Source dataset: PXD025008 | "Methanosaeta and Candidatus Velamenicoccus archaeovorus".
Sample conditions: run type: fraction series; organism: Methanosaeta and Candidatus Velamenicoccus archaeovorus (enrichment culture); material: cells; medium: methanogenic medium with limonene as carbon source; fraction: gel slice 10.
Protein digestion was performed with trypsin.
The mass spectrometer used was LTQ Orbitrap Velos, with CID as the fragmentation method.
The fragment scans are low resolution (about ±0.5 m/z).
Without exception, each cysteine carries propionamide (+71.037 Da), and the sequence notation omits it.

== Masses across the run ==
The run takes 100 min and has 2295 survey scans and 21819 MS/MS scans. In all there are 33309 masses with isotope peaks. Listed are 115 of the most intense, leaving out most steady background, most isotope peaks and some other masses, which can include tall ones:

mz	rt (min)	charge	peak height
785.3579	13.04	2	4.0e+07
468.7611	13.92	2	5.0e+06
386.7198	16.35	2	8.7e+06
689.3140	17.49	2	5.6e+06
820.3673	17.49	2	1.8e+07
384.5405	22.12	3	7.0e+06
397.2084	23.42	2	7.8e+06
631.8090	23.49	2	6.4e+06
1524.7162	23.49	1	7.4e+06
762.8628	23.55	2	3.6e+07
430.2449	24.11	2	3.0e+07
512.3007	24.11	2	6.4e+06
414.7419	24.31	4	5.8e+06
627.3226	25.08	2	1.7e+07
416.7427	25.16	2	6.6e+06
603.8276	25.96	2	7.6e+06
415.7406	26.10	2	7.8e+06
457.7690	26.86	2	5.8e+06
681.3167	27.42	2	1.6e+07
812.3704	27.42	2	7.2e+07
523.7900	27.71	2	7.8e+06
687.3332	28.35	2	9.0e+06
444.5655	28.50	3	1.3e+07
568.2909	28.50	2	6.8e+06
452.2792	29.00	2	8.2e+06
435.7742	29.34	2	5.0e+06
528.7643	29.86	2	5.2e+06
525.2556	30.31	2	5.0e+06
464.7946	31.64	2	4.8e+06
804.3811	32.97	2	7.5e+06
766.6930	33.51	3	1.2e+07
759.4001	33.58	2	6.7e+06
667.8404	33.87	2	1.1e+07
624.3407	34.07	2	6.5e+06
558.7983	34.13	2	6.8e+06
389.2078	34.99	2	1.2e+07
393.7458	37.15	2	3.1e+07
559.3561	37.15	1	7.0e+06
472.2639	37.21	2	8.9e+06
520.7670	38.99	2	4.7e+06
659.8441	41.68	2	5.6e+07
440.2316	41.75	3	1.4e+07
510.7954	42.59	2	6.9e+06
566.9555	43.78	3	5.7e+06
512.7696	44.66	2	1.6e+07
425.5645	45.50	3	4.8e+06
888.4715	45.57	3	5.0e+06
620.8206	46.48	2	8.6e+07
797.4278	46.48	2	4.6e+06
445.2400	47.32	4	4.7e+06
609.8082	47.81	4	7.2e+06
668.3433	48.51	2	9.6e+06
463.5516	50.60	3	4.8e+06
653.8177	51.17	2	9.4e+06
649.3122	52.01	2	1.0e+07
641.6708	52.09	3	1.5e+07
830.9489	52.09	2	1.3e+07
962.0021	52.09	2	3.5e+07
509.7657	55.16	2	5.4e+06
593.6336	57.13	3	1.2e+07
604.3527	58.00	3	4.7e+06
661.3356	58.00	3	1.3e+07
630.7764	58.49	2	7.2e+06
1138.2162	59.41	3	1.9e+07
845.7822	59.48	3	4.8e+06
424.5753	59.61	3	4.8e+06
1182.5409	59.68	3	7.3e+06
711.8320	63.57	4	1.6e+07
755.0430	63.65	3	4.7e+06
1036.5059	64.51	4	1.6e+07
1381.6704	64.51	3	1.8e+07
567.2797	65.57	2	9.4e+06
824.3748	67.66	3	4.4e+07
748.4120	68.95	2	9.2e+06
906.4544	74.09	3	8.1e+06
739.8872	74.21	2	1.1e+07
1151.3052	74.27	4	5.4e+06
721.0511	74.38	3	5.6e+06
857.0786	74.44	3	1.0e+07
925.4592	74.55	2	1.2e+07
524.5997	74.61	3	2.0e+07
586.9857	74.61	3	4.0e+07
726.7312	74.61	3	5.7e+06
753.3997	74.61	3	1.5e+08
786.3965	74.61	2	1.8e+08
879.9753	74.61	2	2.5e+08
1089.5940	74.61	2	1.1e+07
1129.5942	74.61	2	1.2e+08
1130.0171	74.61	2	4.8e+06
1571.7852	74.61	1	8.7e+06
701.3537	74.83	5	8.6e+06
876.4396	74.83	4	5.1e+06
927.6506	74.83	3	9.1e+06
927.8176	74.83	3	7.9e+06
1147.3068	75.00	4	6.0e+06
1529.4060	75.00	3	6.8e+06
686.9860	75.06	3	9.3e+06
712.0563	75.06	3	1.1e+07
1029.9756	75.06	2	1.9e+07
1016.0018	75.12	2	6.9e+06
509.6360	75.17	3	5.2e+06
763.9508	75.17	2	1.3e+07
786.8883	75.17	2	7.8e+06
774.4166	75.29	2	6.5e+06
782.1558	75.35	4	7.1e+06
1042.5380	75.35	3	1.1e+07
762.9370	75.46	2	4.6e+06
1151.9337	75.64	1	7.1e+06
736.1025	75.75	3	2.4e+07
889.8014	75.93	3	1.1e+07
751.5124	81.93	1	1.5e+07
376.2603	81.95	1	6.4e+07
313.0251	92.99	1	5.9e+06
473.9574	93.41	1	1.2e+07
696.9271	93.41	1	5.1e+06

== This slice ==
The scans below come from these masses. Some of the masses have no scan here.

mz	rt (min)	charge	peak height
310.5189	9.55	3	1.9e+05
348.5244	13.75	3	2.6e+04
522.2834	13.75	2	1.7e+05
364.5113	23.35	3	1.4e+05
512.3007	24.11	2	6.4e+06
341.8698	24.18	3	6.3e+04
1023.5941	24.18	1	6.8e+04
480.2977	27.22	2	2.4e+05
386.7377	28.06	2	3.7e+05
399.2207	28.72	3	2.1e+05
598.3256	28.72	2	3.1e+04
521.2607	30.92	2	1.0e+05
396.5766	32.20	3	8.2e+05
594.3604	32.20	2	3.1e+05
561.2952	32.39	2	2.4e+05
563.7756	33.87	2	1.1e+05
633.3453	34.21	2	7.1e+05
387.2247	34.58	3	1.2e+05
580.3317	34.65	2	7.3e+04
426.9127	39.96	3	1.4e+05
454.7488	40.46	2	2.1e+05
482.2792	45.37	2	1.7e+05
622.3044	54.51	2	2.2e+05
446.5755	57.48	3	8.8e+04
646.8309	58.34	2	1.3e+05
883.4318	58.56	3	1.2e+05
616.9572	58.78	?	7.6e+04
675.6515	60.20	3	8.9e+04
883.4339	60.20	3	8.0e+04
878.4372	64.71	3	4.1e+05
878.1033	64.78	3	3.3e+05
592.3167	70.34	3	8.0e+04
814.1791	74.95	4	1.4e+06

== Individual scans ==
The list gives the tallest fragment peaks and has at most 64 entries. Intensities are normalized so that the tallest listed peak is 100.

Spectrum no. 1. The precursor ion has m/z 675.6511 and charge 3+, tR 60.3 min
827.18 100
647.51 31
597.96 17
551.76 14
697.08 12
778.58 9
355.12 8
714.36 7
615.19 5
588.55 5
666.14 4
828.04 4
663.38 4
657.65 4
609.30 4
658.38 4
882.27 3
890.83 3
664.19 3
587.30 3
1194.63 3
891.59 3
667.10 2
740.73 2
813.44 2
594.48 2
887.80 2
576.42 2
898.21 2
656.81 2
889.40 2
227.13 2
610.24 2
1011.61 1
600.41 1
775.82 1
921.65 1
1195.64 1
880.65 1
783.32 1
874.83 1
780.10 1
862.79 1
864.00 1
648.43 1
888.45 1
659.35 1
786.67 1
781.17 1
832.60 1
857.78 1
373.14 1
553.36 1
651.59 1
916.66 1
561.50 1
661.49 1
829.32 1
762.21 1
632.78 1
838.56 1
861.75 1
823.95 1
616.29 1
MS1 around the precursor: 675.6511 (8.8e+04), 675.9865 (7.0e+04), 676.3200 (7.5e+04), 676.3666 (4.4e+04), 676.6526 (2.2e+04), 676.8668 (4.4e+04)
Proposed sequence: EDQPYVVPMSFVYHEGK (confidence 0.90)
Peaks accounted for: 355.12 (b3-18), 551.76 (y14^3+), 594.48 (y15^3+), 597.96 (y10^2+), 647.51 (y11^2+ or b11^2+), 697.08 (y12^2+ or b12^2+), 778.58 (y13^2+ or b13^2+), 813.44 (b7-18), 827.18 (y14^2+), 890.83 (y15^2+), 1194.63 (y10), 1195.64 (y10 13C)

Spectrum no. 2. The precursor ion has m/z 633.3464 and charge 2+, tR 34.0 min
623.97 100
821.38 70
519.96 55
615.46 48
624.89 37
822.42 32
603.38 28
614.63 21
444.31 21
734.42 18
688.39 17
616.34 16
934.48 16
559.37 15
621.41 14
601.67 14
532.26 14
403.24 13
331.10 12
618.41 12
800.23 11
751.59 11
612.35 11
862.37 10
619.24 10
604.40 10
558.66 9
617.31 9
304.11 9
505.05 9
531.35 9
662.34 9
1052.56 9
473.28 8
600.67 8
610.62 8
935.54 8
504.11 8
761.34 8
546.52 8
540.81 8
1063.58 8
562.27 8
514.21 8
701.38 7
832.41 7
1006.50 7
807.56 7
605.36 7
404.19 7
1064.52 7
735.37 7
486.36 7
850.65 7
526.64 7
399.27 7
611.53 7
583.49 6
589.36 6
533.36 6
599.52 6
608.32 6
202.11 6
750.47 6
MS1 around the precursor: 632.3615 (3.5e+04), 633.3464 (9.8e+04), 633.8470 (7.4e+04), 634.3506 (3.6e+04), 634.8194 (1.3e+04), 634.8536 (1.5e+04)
Proposed sequence: not identified

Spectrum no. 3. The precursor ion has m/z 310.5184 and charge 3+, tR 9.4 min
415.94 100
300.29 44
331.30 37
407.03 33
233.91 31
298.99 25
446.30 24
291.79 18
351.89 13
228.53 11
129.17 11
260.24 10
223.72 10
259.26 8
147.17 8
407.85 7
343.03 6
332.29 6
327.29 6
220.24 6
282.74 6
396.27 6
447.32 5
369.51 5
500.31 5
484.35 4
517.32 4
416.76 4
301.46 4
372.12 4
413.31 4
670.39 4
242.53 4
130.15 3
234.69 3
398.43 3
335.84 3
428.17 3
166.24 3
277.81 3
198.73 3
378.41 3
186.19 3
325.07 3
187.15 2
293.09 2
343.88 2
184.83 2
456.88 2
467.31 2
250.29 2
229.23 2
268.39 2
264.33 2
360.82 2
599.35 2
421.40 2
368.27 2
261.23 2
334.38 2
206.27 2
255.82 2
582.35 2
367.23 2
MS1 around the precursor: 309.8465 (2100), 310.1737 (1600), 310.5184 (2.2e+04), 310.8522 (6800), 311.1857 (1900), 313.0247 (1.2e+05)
Proposed sequence: VKANADAIK (confidence 0.99)
Peaks accounted for: 129.17 (y1-18), 147.17 (y1), 223.72 (y4^2+), 233.91 (b5-18^2+), 259.26 (y5^2+), 260.24 (y2), 300.29 (b6^2+), 331.30 (y3), 351.89 (y7^2+), 413.31 (b4), 415.94 (y8^2+), 446.30 (y4), 447.32 (y4 13C), 484.35 (b5), 517.32 (y5), 599.35 (b6), 670.39 (b7)

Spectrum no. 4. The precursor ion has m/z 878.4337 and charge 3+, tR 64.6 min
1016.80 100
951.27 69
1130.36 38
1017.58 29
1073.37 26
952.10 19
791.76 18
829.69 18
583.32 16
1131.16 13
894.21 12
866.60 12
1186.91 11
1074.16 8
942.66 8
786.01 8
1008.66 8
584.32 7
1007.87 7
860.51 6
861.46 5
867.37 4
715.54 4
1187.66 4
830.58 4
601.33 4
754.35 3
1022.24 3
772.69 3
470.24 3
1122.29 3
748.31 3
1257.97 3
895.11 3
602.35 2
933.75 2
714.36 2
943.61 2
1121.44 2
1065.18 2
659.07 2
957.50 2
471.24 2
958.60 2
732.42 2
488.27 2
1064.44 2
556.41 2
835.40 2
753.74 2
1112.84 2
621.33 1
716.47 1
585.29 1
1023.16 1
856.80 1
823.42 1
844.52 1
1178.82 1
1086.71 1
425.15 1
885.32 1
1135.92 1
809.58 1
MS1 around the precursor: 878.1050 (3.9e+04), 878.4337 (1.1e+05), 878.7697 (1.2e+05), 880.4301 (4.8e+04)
Proposed sequence: EMINLMNENN[Deamidated]LTELEIEKEGLR (confidence 0.45); or EMINLMNEN[Deamidated]NLTELEIEKEGLR (confidence 0.25); or EMINLMN[Deamidated]ENNLTELEIEKEGLR (confidence 0.20)
Peaks accounted for, assuming the first: 470.24 (b4-18), 583.32 (b5-18), 601.33 (b5), 715.54 (y12^2+), 791.76 (y20^3+), 829.69 (y14^2+ or y21-18^3+), 894.21 (y15^2+), 951.27 (y16^2+), 1016.80 (b17^2+ or y17^2+), 1073.37 (y18^2+), 1130.36 (y19^2+), 1186.91 (y20^2+)

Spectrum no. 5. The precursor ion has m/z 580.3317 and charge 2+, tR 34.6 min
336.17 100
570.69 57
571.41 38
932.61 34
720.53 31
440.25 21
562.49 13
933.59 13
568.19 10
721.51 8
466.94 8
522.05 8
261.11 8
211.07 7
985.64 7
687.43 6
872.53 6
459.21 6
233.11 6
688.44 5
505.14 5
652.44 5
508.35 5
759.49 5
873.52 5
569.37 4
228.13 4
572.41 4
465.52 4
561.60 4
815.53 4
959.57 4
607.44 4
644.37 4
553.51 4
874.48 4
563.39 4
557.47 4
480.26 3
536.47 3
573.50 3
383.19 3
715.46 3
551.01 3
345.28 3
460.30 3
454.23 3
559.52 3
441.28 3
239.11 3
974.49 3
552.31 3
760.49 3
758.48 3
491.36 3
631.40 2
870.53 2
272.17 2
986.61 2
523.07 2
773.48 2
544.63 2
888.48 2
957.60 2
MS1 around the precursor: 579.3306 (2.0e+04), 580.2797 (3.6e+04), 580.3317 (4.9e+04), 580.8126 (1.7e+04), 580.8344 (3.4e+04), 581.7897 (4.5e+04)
Proposed sequence: ARPDLVYGLR (confidence 0.99)
Peaks accounted for: 228.13 (b2), 345.28 (y3), 440.25 (b4), 441.28 (b4 13C), 466.94 (y8^2+), 491.36 (y4-17), 508.35 (y4), 553.51 (b5), 571.41 (prec-18^2+), 607.44 (y5), 652.44 (b6), 720.53 (y6), 721.51 (y6 13C), 815.53 (b7), 872.53 (b8), 932.61 (y8), 933.59 (y8 13C), 957.60 (a9), 985.64 (b9), 986.61 (b9 13C)

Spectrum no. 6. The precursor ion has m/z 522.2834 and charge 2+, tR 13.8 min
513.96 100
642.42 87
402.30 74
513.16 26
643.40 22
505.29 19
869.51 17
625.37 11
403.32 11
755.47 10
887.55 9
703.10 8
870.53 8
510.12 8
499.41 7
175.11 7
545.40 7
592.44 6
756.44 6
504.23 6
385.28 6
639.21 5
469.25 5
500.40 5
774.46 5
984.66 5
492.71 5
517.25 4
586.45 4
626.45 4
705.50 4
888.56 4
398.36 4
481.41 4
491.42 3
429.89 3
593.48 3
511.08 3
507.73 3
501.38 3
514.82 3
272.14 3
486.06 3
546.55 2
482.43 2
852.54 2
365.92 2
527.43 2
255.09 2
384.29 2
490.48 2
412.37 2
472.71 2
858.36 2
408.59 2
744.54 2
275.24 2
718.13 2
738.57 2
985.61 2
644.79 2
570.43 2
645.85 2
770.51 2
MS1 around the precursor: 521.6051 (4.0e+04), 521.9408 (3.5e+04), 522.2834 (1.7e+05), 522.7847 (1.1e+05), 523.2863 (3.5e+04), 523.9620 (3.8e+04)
Proposed sequence: RLQEDINR (confidence 0.99)
Peaks accounted for: 175.11 (y1), 384.29 (y3-18), 385.28 (y3-17), 398.36 (b3), 402.30 (y3), 403.32 (y3 13C), 513.16 (prec-18^2+), 517.25 (y4), 527.43 (b4), 625.37 (b5-17), 626.45 (b5-17 13C), 642.42 (b5), 643.40 (b5 13C), 755.47 (b6), 774.46 (y6), 852.54 (b7-17), 869.51 (b7), 887.55 (y7), 888.56 (y7 13C)

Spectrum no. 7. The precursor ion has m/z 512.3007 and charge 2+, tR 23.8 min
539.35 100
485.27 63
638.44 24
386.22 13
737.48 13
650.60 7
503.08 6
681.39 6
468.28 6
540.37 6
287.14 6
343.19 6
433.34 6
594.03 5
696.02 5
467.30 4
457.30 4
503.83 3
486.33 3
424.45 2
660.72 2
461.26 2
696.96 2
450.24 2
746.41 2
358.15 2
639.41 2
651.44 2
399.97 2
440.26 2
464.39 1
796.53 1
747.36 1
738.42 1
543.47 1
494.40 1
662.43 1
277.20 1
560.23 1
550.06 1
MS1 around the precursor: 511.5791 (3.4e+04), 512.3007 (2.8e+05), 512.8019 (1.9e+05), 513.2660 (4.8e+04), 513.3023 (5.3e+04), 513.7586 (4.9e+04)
Proposed sequence: TGQVVPVPAR (confidence 0.99)
Peaks accounted for: 287.14 (b3), 343.19 (y3), 358.15 (a4), 386.22 (b4), 433.34 (y8^2+), 457.30 (a5), 467.30 (b5-18), 468.28 (b5-17), 485.27 (b5), 486.33 (b5 13C), 539.35 (y5), 540.37 (y5 13C), 638.44 (y6), 639.41 (y6 13C), 681.39 (b7), 737.48 (y7), 738.42 (y7 13C)

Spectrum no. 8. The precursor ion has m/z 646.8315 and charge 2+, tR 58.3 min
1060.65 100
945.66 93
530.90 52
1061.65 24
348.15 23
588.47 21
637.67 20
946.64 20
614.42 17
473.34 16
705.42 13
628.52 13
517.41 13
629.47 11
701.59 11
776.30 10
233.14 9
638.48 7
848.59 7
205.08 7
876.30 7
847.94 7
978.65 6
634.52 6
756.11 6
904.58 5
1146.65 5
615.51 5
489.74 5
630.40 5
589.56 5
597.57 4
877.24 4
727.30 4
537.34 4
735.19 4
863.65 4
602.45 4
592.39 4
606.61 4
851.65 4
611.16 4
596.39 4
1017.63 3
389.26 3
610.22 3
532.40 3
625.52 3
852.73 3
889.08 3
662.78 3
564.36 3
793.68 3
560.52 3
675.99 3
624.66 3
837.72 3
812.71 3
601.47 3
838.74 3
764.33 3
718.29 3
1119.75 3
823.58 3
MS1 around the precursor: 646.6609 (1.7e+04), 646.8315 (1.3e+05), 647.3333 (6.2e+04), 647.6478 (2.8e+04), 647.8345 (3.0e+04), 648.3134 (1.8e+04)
Proposed sequence: TMDPFLAQLEK (confidence 0.99)
Peaks accounted for: 233.14 (b2), 348.15 (b3), 389.26 (y3), 473.34 (y8^2+), 517.41 (y4), 530.90 (y9^2+), 564.36 (a5), 588.47 (y5), 589.56 (y5 13C), 592.39 (b5), 596.39 (y10^2+), 637.67 (prec-18^2+), 701.59 (y6), 705.42 (b6), 848.59 (y7), 904.58 (b8), 945.66 (y8), 946.64 (y8 13C), 1017.63 (b9), 1060.65 (y9), 1061.65 (y9 13C), 1146.65 (b10)

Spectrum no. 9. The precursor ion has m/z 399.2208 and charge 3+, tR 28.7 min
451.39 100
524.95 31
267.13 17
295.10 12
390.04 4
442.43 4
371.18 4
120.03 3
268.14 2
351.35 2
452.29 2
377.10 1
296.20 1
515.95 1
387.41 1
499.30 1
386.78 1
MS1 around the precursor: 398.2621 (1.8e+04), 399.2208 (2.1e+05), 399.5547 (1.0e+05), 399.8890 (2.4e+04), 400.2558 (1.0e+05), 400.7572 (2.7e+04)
Proposed sequence: FFVTSDKPVR (confidence 0.99)
Peaks accounted for: 267.13 (a2), 295.10 (b2), 371.18 (y3), 442.43 (y8-18^2+), 451.39 (y8^2+), 524.95 (y9^2+)

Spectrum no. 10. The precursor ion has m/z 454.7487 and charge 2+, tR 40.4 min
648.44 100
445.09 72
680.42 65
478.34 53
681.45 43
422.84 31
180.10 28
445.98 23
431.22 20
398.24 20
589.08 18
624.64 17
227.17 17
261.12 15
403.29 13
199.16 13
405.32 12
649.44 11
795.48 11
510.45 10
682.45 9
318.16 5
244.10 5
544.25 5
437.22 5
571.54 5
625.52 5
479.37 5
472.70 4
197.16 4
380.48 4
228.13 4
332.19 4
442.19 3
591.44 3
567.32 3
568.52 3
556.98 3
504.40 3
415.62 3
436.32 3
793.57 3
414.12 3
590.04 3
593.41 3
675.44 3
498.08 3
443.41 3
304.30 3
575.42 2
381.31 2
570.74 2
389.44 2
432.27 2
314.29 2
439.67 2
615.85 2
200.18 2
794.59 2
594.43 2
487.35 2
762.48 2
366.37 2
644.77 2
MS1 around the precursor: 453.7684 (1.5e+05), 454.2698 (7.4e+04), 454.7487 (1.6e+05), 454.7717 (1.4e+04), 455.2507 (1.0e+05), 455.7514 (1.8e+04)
Proposed sequence: LM[Oxidation]GIPFSK (confidence 0.99)
Peaks accounted for: 261.12 (b2), 318.16 (b3), 398.24 (y7^2+), 403.29 (a4), 431.22 (b4), 432.27 (b4 13C), 478.34 (y4), 479.37 (y4 13C), 591.44 (y5), 648.44 (y6), 649.44 (y6 13C), 675.44 (b6), 762.48 (b7), 795.48 (y7)

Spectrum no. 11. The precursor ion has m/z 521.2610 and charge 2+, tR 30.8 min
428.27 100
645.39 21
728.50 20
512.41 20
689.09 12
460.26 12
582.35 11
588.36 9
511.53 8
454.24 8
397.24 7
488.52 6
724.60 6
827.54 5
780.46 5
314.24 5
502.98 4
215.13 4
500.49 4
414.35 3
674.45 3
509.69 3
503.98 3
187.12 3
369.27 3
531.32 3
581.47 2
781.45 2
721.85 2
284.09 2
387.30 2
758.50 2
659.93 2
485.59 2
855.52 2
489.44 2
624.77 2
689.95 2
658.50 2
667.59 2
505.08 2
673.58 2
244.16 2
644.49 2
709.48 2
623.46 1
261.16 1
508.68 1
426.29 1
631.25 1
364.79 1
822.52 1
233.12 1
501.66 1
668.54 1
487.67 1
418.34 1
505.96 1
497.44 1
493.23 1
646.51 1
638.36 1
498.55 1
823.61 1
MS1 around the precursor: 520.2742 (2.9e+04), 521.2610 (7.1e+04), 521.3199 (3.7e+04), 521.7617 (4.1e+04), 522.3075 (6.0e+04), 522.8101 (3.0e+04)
Proposed sequence: ADPLGGAPMGR (confidence 0.99)
Peaks accounted for: 187.12 (b2), 215.13 (y2-17), 284.09 (b3), 369.27 (a4), 397.24 (b4), 428.27 (y9^2+), 454.24 (b5), 460.26 (y4), 512.41 (prec-18^2+), 531.32 (y5), 582.35 (b7), 588.36 (y6), 645.39 (y7), 646.51 (y7 13C)

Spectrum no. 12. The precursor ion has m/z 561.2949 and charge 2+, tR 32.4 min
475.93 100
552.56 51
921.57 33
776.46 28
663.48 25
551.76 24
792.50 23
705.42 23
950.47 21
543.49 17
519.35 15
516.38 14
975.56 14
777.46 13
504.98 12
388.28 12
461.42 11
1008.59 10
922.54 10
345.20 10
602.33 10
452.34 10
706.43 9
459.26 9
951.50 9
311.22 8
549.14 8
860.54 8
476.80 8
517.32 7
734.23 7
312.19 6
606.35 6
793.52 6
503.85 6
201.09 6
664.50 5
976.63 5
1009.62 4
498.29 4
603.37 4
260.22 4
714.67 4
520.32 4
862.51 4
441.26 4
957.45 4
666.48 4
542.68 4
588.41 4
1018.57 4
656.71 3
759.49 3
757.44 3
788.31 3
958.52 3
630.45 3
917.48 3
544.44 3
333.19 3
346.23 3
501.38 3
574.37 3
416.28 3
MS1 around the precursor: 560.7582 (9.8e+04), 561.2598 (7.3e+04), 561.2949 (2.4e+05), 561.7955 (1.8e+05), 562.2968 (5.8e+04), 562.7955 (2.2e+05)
Proposed sequence: LSEEFQQIK (confidence 0.99)
Peaks accounted for: 201.09 (b2), 260.22 (y2), 388.28 (y3), 441.26 (b4-18), 452.34 (y7-18^2+), 459.26 (b4), 461.42 (y7^2+), 504.98 (y8^2+), 516.38 (y4), 552.56 (prec-18^2+), 588.41 (b5-18), 606.35 (b5), 663.48 (y5), 664.50 (y5 13C), 792.50 (y6), 793.52 (y6 13C), 862.51 (b7), 921.57 (y7), 922.54 (y7 13C), 957.45 (b8-18), 975.56 (b8), 976.63 (b8 13C), 1008.59 (y8), 1009.62 (y8 13C)

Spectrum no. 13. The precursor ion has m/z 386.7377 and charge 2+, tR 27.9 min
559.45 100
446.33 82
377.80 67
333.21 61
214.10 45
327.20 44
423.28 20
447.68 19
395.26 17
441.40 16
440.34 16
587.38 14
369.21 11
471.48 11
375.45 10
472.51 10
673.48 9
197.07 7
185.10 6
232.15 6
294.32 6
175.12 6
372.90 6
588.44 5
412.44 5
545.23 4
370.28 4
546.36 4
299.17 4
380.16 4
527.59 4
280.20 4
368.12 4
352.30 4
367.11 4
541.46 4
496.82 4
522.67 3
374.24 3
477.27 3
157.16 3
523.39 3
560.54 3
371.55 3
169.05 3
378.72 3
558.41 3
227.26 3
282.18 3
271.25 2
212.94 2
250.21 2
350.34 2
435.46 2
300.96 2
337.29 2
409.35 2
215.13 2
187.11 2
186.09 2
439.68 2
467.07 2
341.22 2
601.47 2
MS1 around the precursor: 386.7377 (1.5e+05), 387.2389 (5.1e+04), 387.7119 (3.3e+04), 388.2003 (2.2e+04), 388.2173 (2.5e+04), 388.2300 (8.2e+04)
Proposed sequence: VNLITGR (confidence 0.99)
Peaks accounted for: 157.16 (y1-18), 175.12 (y1), 197.07 (b2-17), 214.10 (b2), 232.15 (y2), 299.17 (a3), 327.20 (b3), 333.21 (y3), 377.80 (prec-18^2+), 423.28 (b4-17), 440.34 (b4), 446.33 (y4), 523.39 (b5-18), 559.45 (y5), 560.54 (y5 13C), 673.48 (y6)

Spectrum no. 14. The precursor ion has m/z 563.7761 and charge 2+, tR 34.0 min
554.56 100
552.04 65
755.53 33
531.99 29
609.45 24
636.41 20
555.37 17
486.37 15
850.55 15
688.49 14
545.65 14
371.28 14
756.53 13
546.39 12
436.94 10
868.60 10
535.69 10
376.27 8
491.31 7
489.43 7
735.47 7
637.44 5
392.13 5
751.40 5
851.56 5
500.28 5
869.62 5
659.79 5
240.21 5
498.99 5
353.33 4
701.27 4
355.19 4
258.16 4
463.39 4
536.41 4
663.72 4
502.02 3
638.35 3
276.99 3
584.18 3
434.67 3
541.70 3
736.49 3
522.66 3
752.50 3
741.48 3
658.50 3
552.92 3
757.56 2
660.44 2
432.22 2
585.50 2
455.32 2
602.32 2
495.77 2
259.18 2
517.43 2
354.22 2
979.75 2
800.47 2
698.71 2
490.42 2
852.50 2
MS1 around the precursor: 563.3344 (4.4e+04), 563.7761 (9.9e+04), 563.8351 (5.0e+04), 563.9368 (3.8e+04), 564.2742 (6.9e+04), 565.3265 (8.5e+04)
Proposed sequence: M[Oxidation]EDVFLTQK (confidence 0.99)
Peaks accounted for: 258.16 (y2-17), 376.27 (y3), 392.13 (b3), 489.43 (y4), 491.31 (b4), 554.56 (prec-18^2+), 636.41 (y5), 637.44 (y5 13C), 735.47 (y6), 736.49 (y6 13C), 751.40 (b6), 752.50 (b6 13C), 850.55 (y7), 851.56 (y7 13C)

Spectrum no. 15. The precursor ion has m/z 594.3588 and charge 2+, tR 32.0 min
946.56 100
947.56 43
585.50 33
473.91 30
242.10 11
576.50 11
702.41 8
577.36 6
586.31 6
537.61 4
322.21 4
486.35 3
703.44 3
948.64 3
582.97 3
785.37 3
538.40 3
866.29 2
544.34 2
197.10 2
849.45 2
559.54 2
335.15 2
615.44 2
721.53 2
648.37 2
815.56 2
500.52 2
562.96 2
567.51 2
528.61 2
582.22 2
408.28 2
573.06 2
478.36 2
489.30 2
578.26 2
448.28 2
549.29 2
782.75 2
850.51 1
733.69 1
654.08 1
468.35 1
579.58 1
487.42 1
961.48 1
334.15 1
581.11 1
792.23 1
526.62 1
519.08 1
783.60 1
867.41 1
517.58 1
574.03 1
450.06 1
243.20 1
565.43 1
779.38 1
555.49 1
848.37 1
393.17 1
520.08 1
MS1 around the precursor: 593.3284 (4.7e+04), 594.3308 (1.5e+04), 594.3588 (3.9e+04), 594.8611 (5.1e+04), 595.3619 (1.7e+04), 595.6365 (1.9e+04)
Proposed sequence: LKPGASFLVAGK (confidence 0.90)
Peaks accounted for: 242.10 (b2), 322.21 (b3-17), 473.91 (y10^2+), 585.50 (prec-18^2+), 721.53 (y7), 849.45 (y9), 850.51 (y9 13C), 946.56 (y10), 947.56 (y10 13C)

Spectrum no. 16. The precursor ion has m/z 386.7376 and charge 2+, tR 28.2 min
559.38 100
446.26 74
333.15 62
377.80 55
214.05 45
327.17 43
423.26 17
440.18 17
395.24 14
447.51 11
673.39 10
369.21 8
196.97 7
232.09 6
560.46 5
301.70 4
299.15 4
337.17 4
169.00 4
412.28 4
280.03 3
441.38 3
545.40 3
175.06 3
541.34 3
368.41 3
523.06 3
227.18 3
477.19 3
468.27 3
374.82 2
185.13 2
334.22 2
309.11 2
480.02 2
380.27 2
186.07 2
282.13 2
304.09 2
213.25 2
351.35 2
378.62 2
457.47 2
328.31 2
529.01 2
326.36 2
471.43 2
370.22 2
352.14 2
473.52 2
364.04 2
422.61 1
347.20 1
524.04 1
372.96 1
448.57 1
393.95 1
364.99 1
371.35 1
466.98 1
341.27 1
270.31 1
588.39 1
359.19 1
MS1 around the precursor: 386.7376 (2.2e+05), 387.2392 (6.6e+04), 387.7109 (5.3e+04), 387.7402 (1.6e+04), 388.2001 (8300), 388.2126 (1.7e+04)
The same precursor as scan 13 and at about the same time. Shared peaks include scan 13's b3, b4, y1, y2, y3, y4, y5 and y6.
Proposed sequence: VNLITGR (confidence 0.99)
Peaks accounted for: 175.06 (y1), 196.97 (b2-17), 214.05 (b2), 232.09 (y2), 299.15 (a3), 309.11 (b3-18), 327.17 (b3), 333.15 (y3), 337.17 (y6^2+), 377.80 (prec-18^2+), 412.28 (a4), 423.26 (b4-17), 440.18 (b4), 441.38 (b4 13C), 446.26 (y4), 559.38 (y5), 560.46 (y5 13C), 673.39 (y6)

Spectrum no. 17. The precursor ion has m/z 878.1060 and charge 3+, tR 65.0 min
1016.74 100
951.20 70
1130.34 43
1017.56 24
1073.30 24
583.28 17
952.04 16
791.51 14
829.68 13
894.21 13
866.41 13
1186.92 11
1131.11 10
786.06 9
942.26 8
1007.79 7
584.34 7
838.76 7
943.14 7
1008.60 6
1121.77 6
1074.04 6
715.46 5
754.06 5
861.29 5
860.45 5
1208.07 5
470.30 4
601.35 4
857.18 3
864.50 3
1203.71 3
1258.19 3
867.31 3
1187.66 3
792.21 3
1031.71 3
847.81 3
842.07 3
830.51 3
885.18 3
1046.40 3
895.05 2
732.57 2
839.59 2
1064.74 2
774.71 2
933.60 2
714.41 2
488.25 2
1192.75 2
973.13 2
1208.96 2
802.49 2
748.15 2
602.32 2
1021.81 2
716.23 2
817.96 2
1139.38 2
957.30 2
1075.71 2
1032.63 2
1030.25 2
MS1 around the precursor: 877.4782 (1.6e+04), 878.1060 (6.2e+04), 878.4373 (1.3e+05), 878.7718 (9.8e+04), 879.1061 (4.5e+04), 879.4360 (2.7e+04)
Proposed sequence: EMINLMNENNLTELEIEKEGLR (confidence 0.90)
Peaks accounted for: 488.25 (b4), 583.28 (b5-18), 601.35 (b5), 791.51 (y20^3+), 829.68 (y14^2+), 894.21 (y15^2+), 951.20 (y16^2+), 1016.74 (y17^2+), 1073.30 (y18^2+), 1130.34 (y19^2+), 1186.92 (y20^2+)

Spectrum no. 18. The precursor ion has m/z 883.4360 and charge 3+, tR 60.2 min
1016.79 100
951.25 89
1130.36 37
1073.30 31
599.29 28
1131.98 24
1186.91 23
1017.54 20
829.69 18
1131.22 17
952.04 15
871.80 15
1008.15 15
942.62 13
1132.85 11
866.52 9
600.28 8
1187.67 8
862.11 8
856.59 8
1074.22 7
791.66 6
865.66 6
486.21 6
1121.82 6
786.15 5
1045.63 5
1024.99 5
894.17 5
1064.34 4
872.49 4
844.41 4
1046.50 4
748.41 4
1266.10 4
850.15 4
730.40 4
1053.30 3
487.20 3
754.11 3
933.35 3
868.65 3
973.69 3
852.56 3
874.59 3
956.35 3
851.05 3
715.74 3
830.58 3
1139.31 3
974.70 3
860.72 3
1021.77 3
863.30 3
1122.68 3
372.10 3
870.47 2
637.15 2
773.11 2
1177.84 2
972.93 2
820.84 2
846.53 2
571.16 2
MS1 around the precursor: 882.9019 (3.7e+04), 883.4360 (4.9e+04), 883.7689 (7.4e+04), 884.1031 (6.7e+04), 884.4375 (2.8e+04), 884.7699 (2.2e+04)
Relative to scan 17, the neutral mass is about 15.99 Da heavier. The peaks in common include that scan's y14^2+, y16^2+, y17^2+, y18^2+, y19^2+ and y20^2+.
Proposed sequence: EM[Oxidation]INLMNENNLTELEIEKEGLR (confidence 0.90)
Peaks accounted for: 486.21 (b4-18), 599.29 (b5-18), 730.40 (b6-18), 748.41 (b6), 829.69 (y14^2+), 951.25 (y16^2+), 1016.79 (y17^2+), 1073.30 (y18^2+), 1130.36 (y19^2+), 1186.91 (y20^2+)

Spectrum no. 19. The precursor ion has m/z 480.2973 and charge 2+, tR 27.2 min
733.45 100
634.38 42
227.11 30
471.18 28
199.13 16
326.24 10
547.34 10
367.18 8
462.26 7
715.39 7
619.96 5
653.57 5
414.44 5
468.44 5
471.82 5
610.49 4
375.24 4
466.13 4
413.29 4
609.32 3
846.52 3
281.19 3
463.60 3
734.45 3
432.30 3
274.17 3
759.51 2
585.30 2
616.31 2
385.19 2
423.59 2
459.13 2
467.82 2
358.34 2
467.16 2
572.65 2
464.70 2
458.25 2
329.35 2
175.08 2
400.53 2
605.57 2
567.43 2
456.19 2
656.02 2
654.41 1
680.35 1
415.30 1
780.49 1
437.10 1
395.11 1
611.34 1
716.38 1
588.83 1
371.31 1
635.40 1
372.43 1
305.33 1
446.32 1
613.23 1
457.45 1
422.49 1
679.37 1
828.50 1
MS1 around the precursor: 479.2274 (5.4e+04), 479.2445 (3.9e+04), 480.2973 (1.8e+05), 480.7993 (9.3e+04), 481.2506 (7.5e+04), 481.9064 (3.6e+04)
Proposed sequence: ILVSATTVR (confidence 0.99)
Peaks accounted for: 199.13 (a2), 227.11 (b2), 274.17 (y2), 326.24 (b3), 367.18 (y7^2+), 375.24 (y3), 413.29 (b4), 471.18 (prec-18^2+), 547.34 (y5), 585.30 (b6), 616.31 (y6-18), 634.38 (y6), 635.40 (y6 13C), 715.39 (y7-18), 733.45 (y7), 734.45 (y7 13C), 846.52 (y8)

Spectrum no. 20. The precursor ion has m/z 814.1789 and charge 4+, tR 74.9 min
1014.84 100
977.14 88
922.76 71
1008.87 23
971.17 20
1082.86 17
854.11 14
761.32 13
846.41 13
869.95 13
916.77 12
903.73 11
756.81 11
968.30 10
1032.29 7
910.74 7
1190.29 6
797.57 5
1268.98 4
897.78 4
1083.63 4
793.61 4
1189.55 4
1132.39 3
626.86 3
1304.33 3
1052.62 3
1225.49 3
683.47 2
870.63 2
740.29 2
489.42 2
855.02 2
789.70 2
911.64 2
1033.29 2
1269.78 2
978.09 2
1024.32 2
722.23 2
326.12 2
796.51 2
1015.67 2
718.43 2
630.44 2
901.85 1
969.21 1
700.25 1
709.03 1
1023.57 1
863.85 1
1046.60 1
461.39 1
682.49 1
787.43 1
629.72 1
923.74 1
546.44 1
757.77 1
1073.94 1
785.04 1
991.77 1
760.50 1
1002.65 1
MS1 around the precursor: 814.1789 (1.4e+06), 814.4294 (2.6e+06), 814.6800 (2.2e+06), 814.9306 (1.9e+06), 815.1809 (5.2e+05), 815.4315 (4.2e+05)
Proposed sequence: VLLYGTASADVTQDIIDLLNNQYKQDSKK (confidence 0.99)
Peaks accounted for: 489.42 (b4), 626.86 (y10^2+), 683.47 (y11^2+), 793.61 (y20^3+), 797.57 (y13^2+), 846.41 (y22^3+), 854.11 (y14^2+), 869.95 (y23^3+), 903.73 (y24^3+), 910.74 (y15^2+), 922.76 (y25^3+), 968.30 (y16^2+), 971.17 (y26-18^3+ or y26-17^3+), 977.14 (y26^3+), 1008.87 (y27-18^3+ or y27-17^3+), 1014.84 (y27^3+), 1032.29 (y17^2+), 1082.86 (y18^2+), 1132.39 (y19^2+), 1189.55 (y20^2+), 1225.49 (y21^2+), 1268.98 (y22^2+), 1304.33 (y23^2+)

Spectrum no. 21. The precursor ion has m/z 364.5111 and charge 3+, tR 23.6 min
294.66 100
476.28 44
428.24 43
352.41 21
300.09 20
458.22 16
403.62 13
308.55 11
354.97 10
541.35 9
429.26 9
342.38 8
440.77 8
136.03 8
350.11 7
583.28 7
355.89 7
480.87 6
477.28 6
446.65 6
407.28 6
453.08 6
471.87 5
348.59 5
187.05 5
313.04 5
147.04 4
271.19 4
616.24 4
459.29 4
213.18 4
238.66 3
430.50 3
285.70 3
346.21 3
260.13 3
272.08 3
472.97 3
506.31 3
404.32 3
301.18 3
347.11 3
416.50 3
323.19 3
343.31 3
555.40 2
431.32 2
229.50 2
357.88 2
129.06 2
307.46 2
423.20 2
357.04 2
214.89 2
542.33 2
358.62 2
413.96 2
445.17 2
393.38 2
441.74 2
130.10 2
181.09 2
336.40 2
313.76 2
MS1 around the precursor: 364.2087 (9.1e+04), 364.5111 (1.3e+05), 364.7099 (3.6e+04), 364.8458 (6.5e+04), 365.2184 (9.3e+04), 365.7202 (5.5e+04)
Proposed sequence: MHSPYDTIK (confidence 0.99)
Peaks accounted for: 136.03 (Imm-Y), 147.04 (y1), 260.13 (y2), 300.09 (b5-18^2+ or b5-17^2+), 308.55 (b5^2+), 403.62 (y7-17^2+ or y7-18^2+), 453.08 (b4), 458.22 (y4-18), 459.29 (y4-18 13C), 476.28 (y4), 477.28 (y4 13C), 616.24 (b5)

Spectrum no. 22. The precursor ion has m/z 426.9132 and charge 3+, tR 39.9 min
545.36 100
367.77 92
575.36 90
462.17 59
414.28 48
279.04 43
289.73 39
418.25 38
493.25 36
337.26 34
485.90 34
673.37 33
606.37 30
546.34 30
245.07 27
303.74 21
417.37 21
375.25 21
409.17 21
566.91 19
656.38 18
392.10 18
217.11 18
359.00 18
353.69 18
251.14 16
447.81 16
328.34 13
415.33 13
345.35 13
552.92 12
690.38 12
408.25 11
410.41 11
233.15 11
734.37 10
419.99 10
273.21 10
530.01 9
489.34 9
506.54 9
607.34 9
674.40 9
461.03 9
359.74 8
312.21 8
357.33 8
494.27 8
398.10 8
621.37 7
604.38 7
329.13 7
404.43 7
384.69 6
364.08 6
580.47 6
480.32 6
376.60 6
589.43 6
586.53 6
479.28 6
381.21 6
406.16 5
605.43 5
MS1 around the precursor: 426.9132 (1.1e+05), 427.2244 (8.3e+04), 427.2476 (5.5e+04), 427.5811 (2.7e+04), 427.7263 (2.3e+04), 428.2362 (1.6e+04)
Proposed sequence: IHEIIQMGPIK (confidence 0.99)
Peaks accounted for: 233.15 (b2-18), 251.14 (b2), 273.21 (y5^2+), 303.74 (b5^2+), 337.26 (y6^2+), 357.33 (y3), 367.77 (b6^2+), 414.28 (y4), 415.33 (y4 13C), 462.17 (b8^2+), 493.25 (b4), 494.27 (b4 13C), 545.36 (y5), 546.34 (y5 13C), 566.91 (b10^2+), 606.37 (b5), 607.34 (b5 13C), 656.38 (y6-17), 673.37 (y6), 674.40 (y6 13C), 734.37 (b6)

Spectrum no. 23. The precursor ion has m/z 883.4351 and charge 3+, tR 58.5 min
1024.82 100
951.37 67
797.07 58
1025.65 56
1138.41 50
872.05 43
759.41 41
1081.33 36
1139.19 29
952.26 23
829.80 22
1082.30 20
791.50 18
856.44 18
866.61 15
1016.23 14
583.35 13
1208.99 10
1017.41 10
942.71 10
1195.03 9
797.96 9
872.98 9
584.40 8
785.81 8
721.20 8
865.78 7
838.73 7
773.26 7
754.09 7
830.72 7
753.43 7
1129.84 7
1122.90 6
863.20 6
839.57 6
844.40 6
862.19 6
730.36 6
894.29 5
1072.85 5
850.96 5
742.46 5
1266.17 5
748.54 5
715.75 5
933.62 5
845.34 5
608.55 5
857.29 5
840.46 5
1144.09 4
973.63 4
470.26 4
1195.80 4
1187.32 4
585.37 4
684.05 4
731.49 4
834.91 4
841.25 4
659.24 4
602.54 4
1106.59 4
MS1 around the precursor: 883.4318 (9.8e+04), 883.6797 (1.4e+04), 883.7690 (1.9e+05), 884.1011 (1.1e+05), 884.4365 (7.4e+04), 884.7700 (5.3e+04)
Compared with scan 17, the neutral mass is about 15.99 Da heavier. The peaks in common include scan 17's y16^2+. Shifted by that mass, divided by the ion's charge: scan 17's y17^2+ to 1024.82, y18^2+ to 1081.33, y19^2+ to 1138.41, y20^2+ to 1195.03, y20^3+ to 797.07.
Proposed sequence: EMINLM[Oxidation]NENNLTELEIEKEGLR (confidence 0.98)
Peaks accounted for: 470.26 (b4-18), 583.35 (b5-18), 730.36 (b6-18), 759.41 (y19^3+), 797.07 (y20^3+), 829.80 (y14^2+ or b14-18^2+), 951.37 (y16^2+), 973.63 (y8), 1024.82 (y17^2+), 1081.33 (y18^2+), 1138.41 (y19^2+), 1195.03 (y20^2+)

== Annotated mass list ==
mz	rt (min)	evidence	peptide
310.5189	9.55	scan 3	VKANADAIK
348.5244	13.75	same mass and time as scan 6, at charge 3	RLQEDINR
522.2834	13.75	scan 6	RLQEDINR
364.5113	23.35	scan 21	MHSPYDTIK
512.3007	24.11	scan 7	TGQVVPVPAR
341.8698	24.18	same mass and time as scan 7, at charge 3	TGQVVPVPAR
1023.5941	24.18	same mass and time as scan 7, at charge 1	TGQVVPVPAR
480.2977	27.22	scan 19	ILVSATTVR
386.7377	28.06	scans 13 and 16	VNLITGR
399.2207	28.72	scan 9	FFVTSDKPVR
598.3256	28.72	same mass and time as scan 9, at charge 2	FFVTSDKPVR
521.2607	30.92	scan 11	ADPLGGAPMGR
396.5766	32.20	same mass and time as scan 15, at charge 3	LKPGASFLVAGK
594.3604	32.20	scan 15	LKPGASFLVAGK
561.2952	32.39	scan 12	LSEEFQQIK
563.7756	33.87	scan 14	M[Oxidation]EDVFLTQK
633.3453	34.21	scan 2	unlabelled
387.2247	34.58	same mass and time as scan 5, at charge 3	ARPDLVYGLR
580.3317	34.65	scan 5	ARPDLVYGLR
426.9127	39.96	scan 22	IHEIIQMGPIK
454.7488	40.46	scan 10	LM[Oxidation]GIPFSK
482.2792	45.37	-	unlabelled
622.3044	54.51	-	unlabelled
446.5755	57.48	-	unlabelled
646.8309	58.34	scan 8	TMDPFLAQLEK
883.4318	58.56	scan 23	EMINLM[Oxidation]NENNLTELEIEKEGLR
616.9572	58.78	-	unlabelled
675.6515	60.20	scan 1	EDQPYVVPMSFVYHEGK
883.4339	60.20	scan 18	EM[Oxidation]INLMNENNLTELEIEKEGLR
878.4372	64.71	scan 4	EMINLMNENN[Deamidated]LTELEIEKEGLR (site uncertain)
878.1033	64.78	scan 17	EMINLMNENNLTELEIEKEGLR
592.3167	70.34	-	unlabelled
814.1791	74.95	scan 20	VLLYGTASADVTQDIIDLLNNQYKQDSKK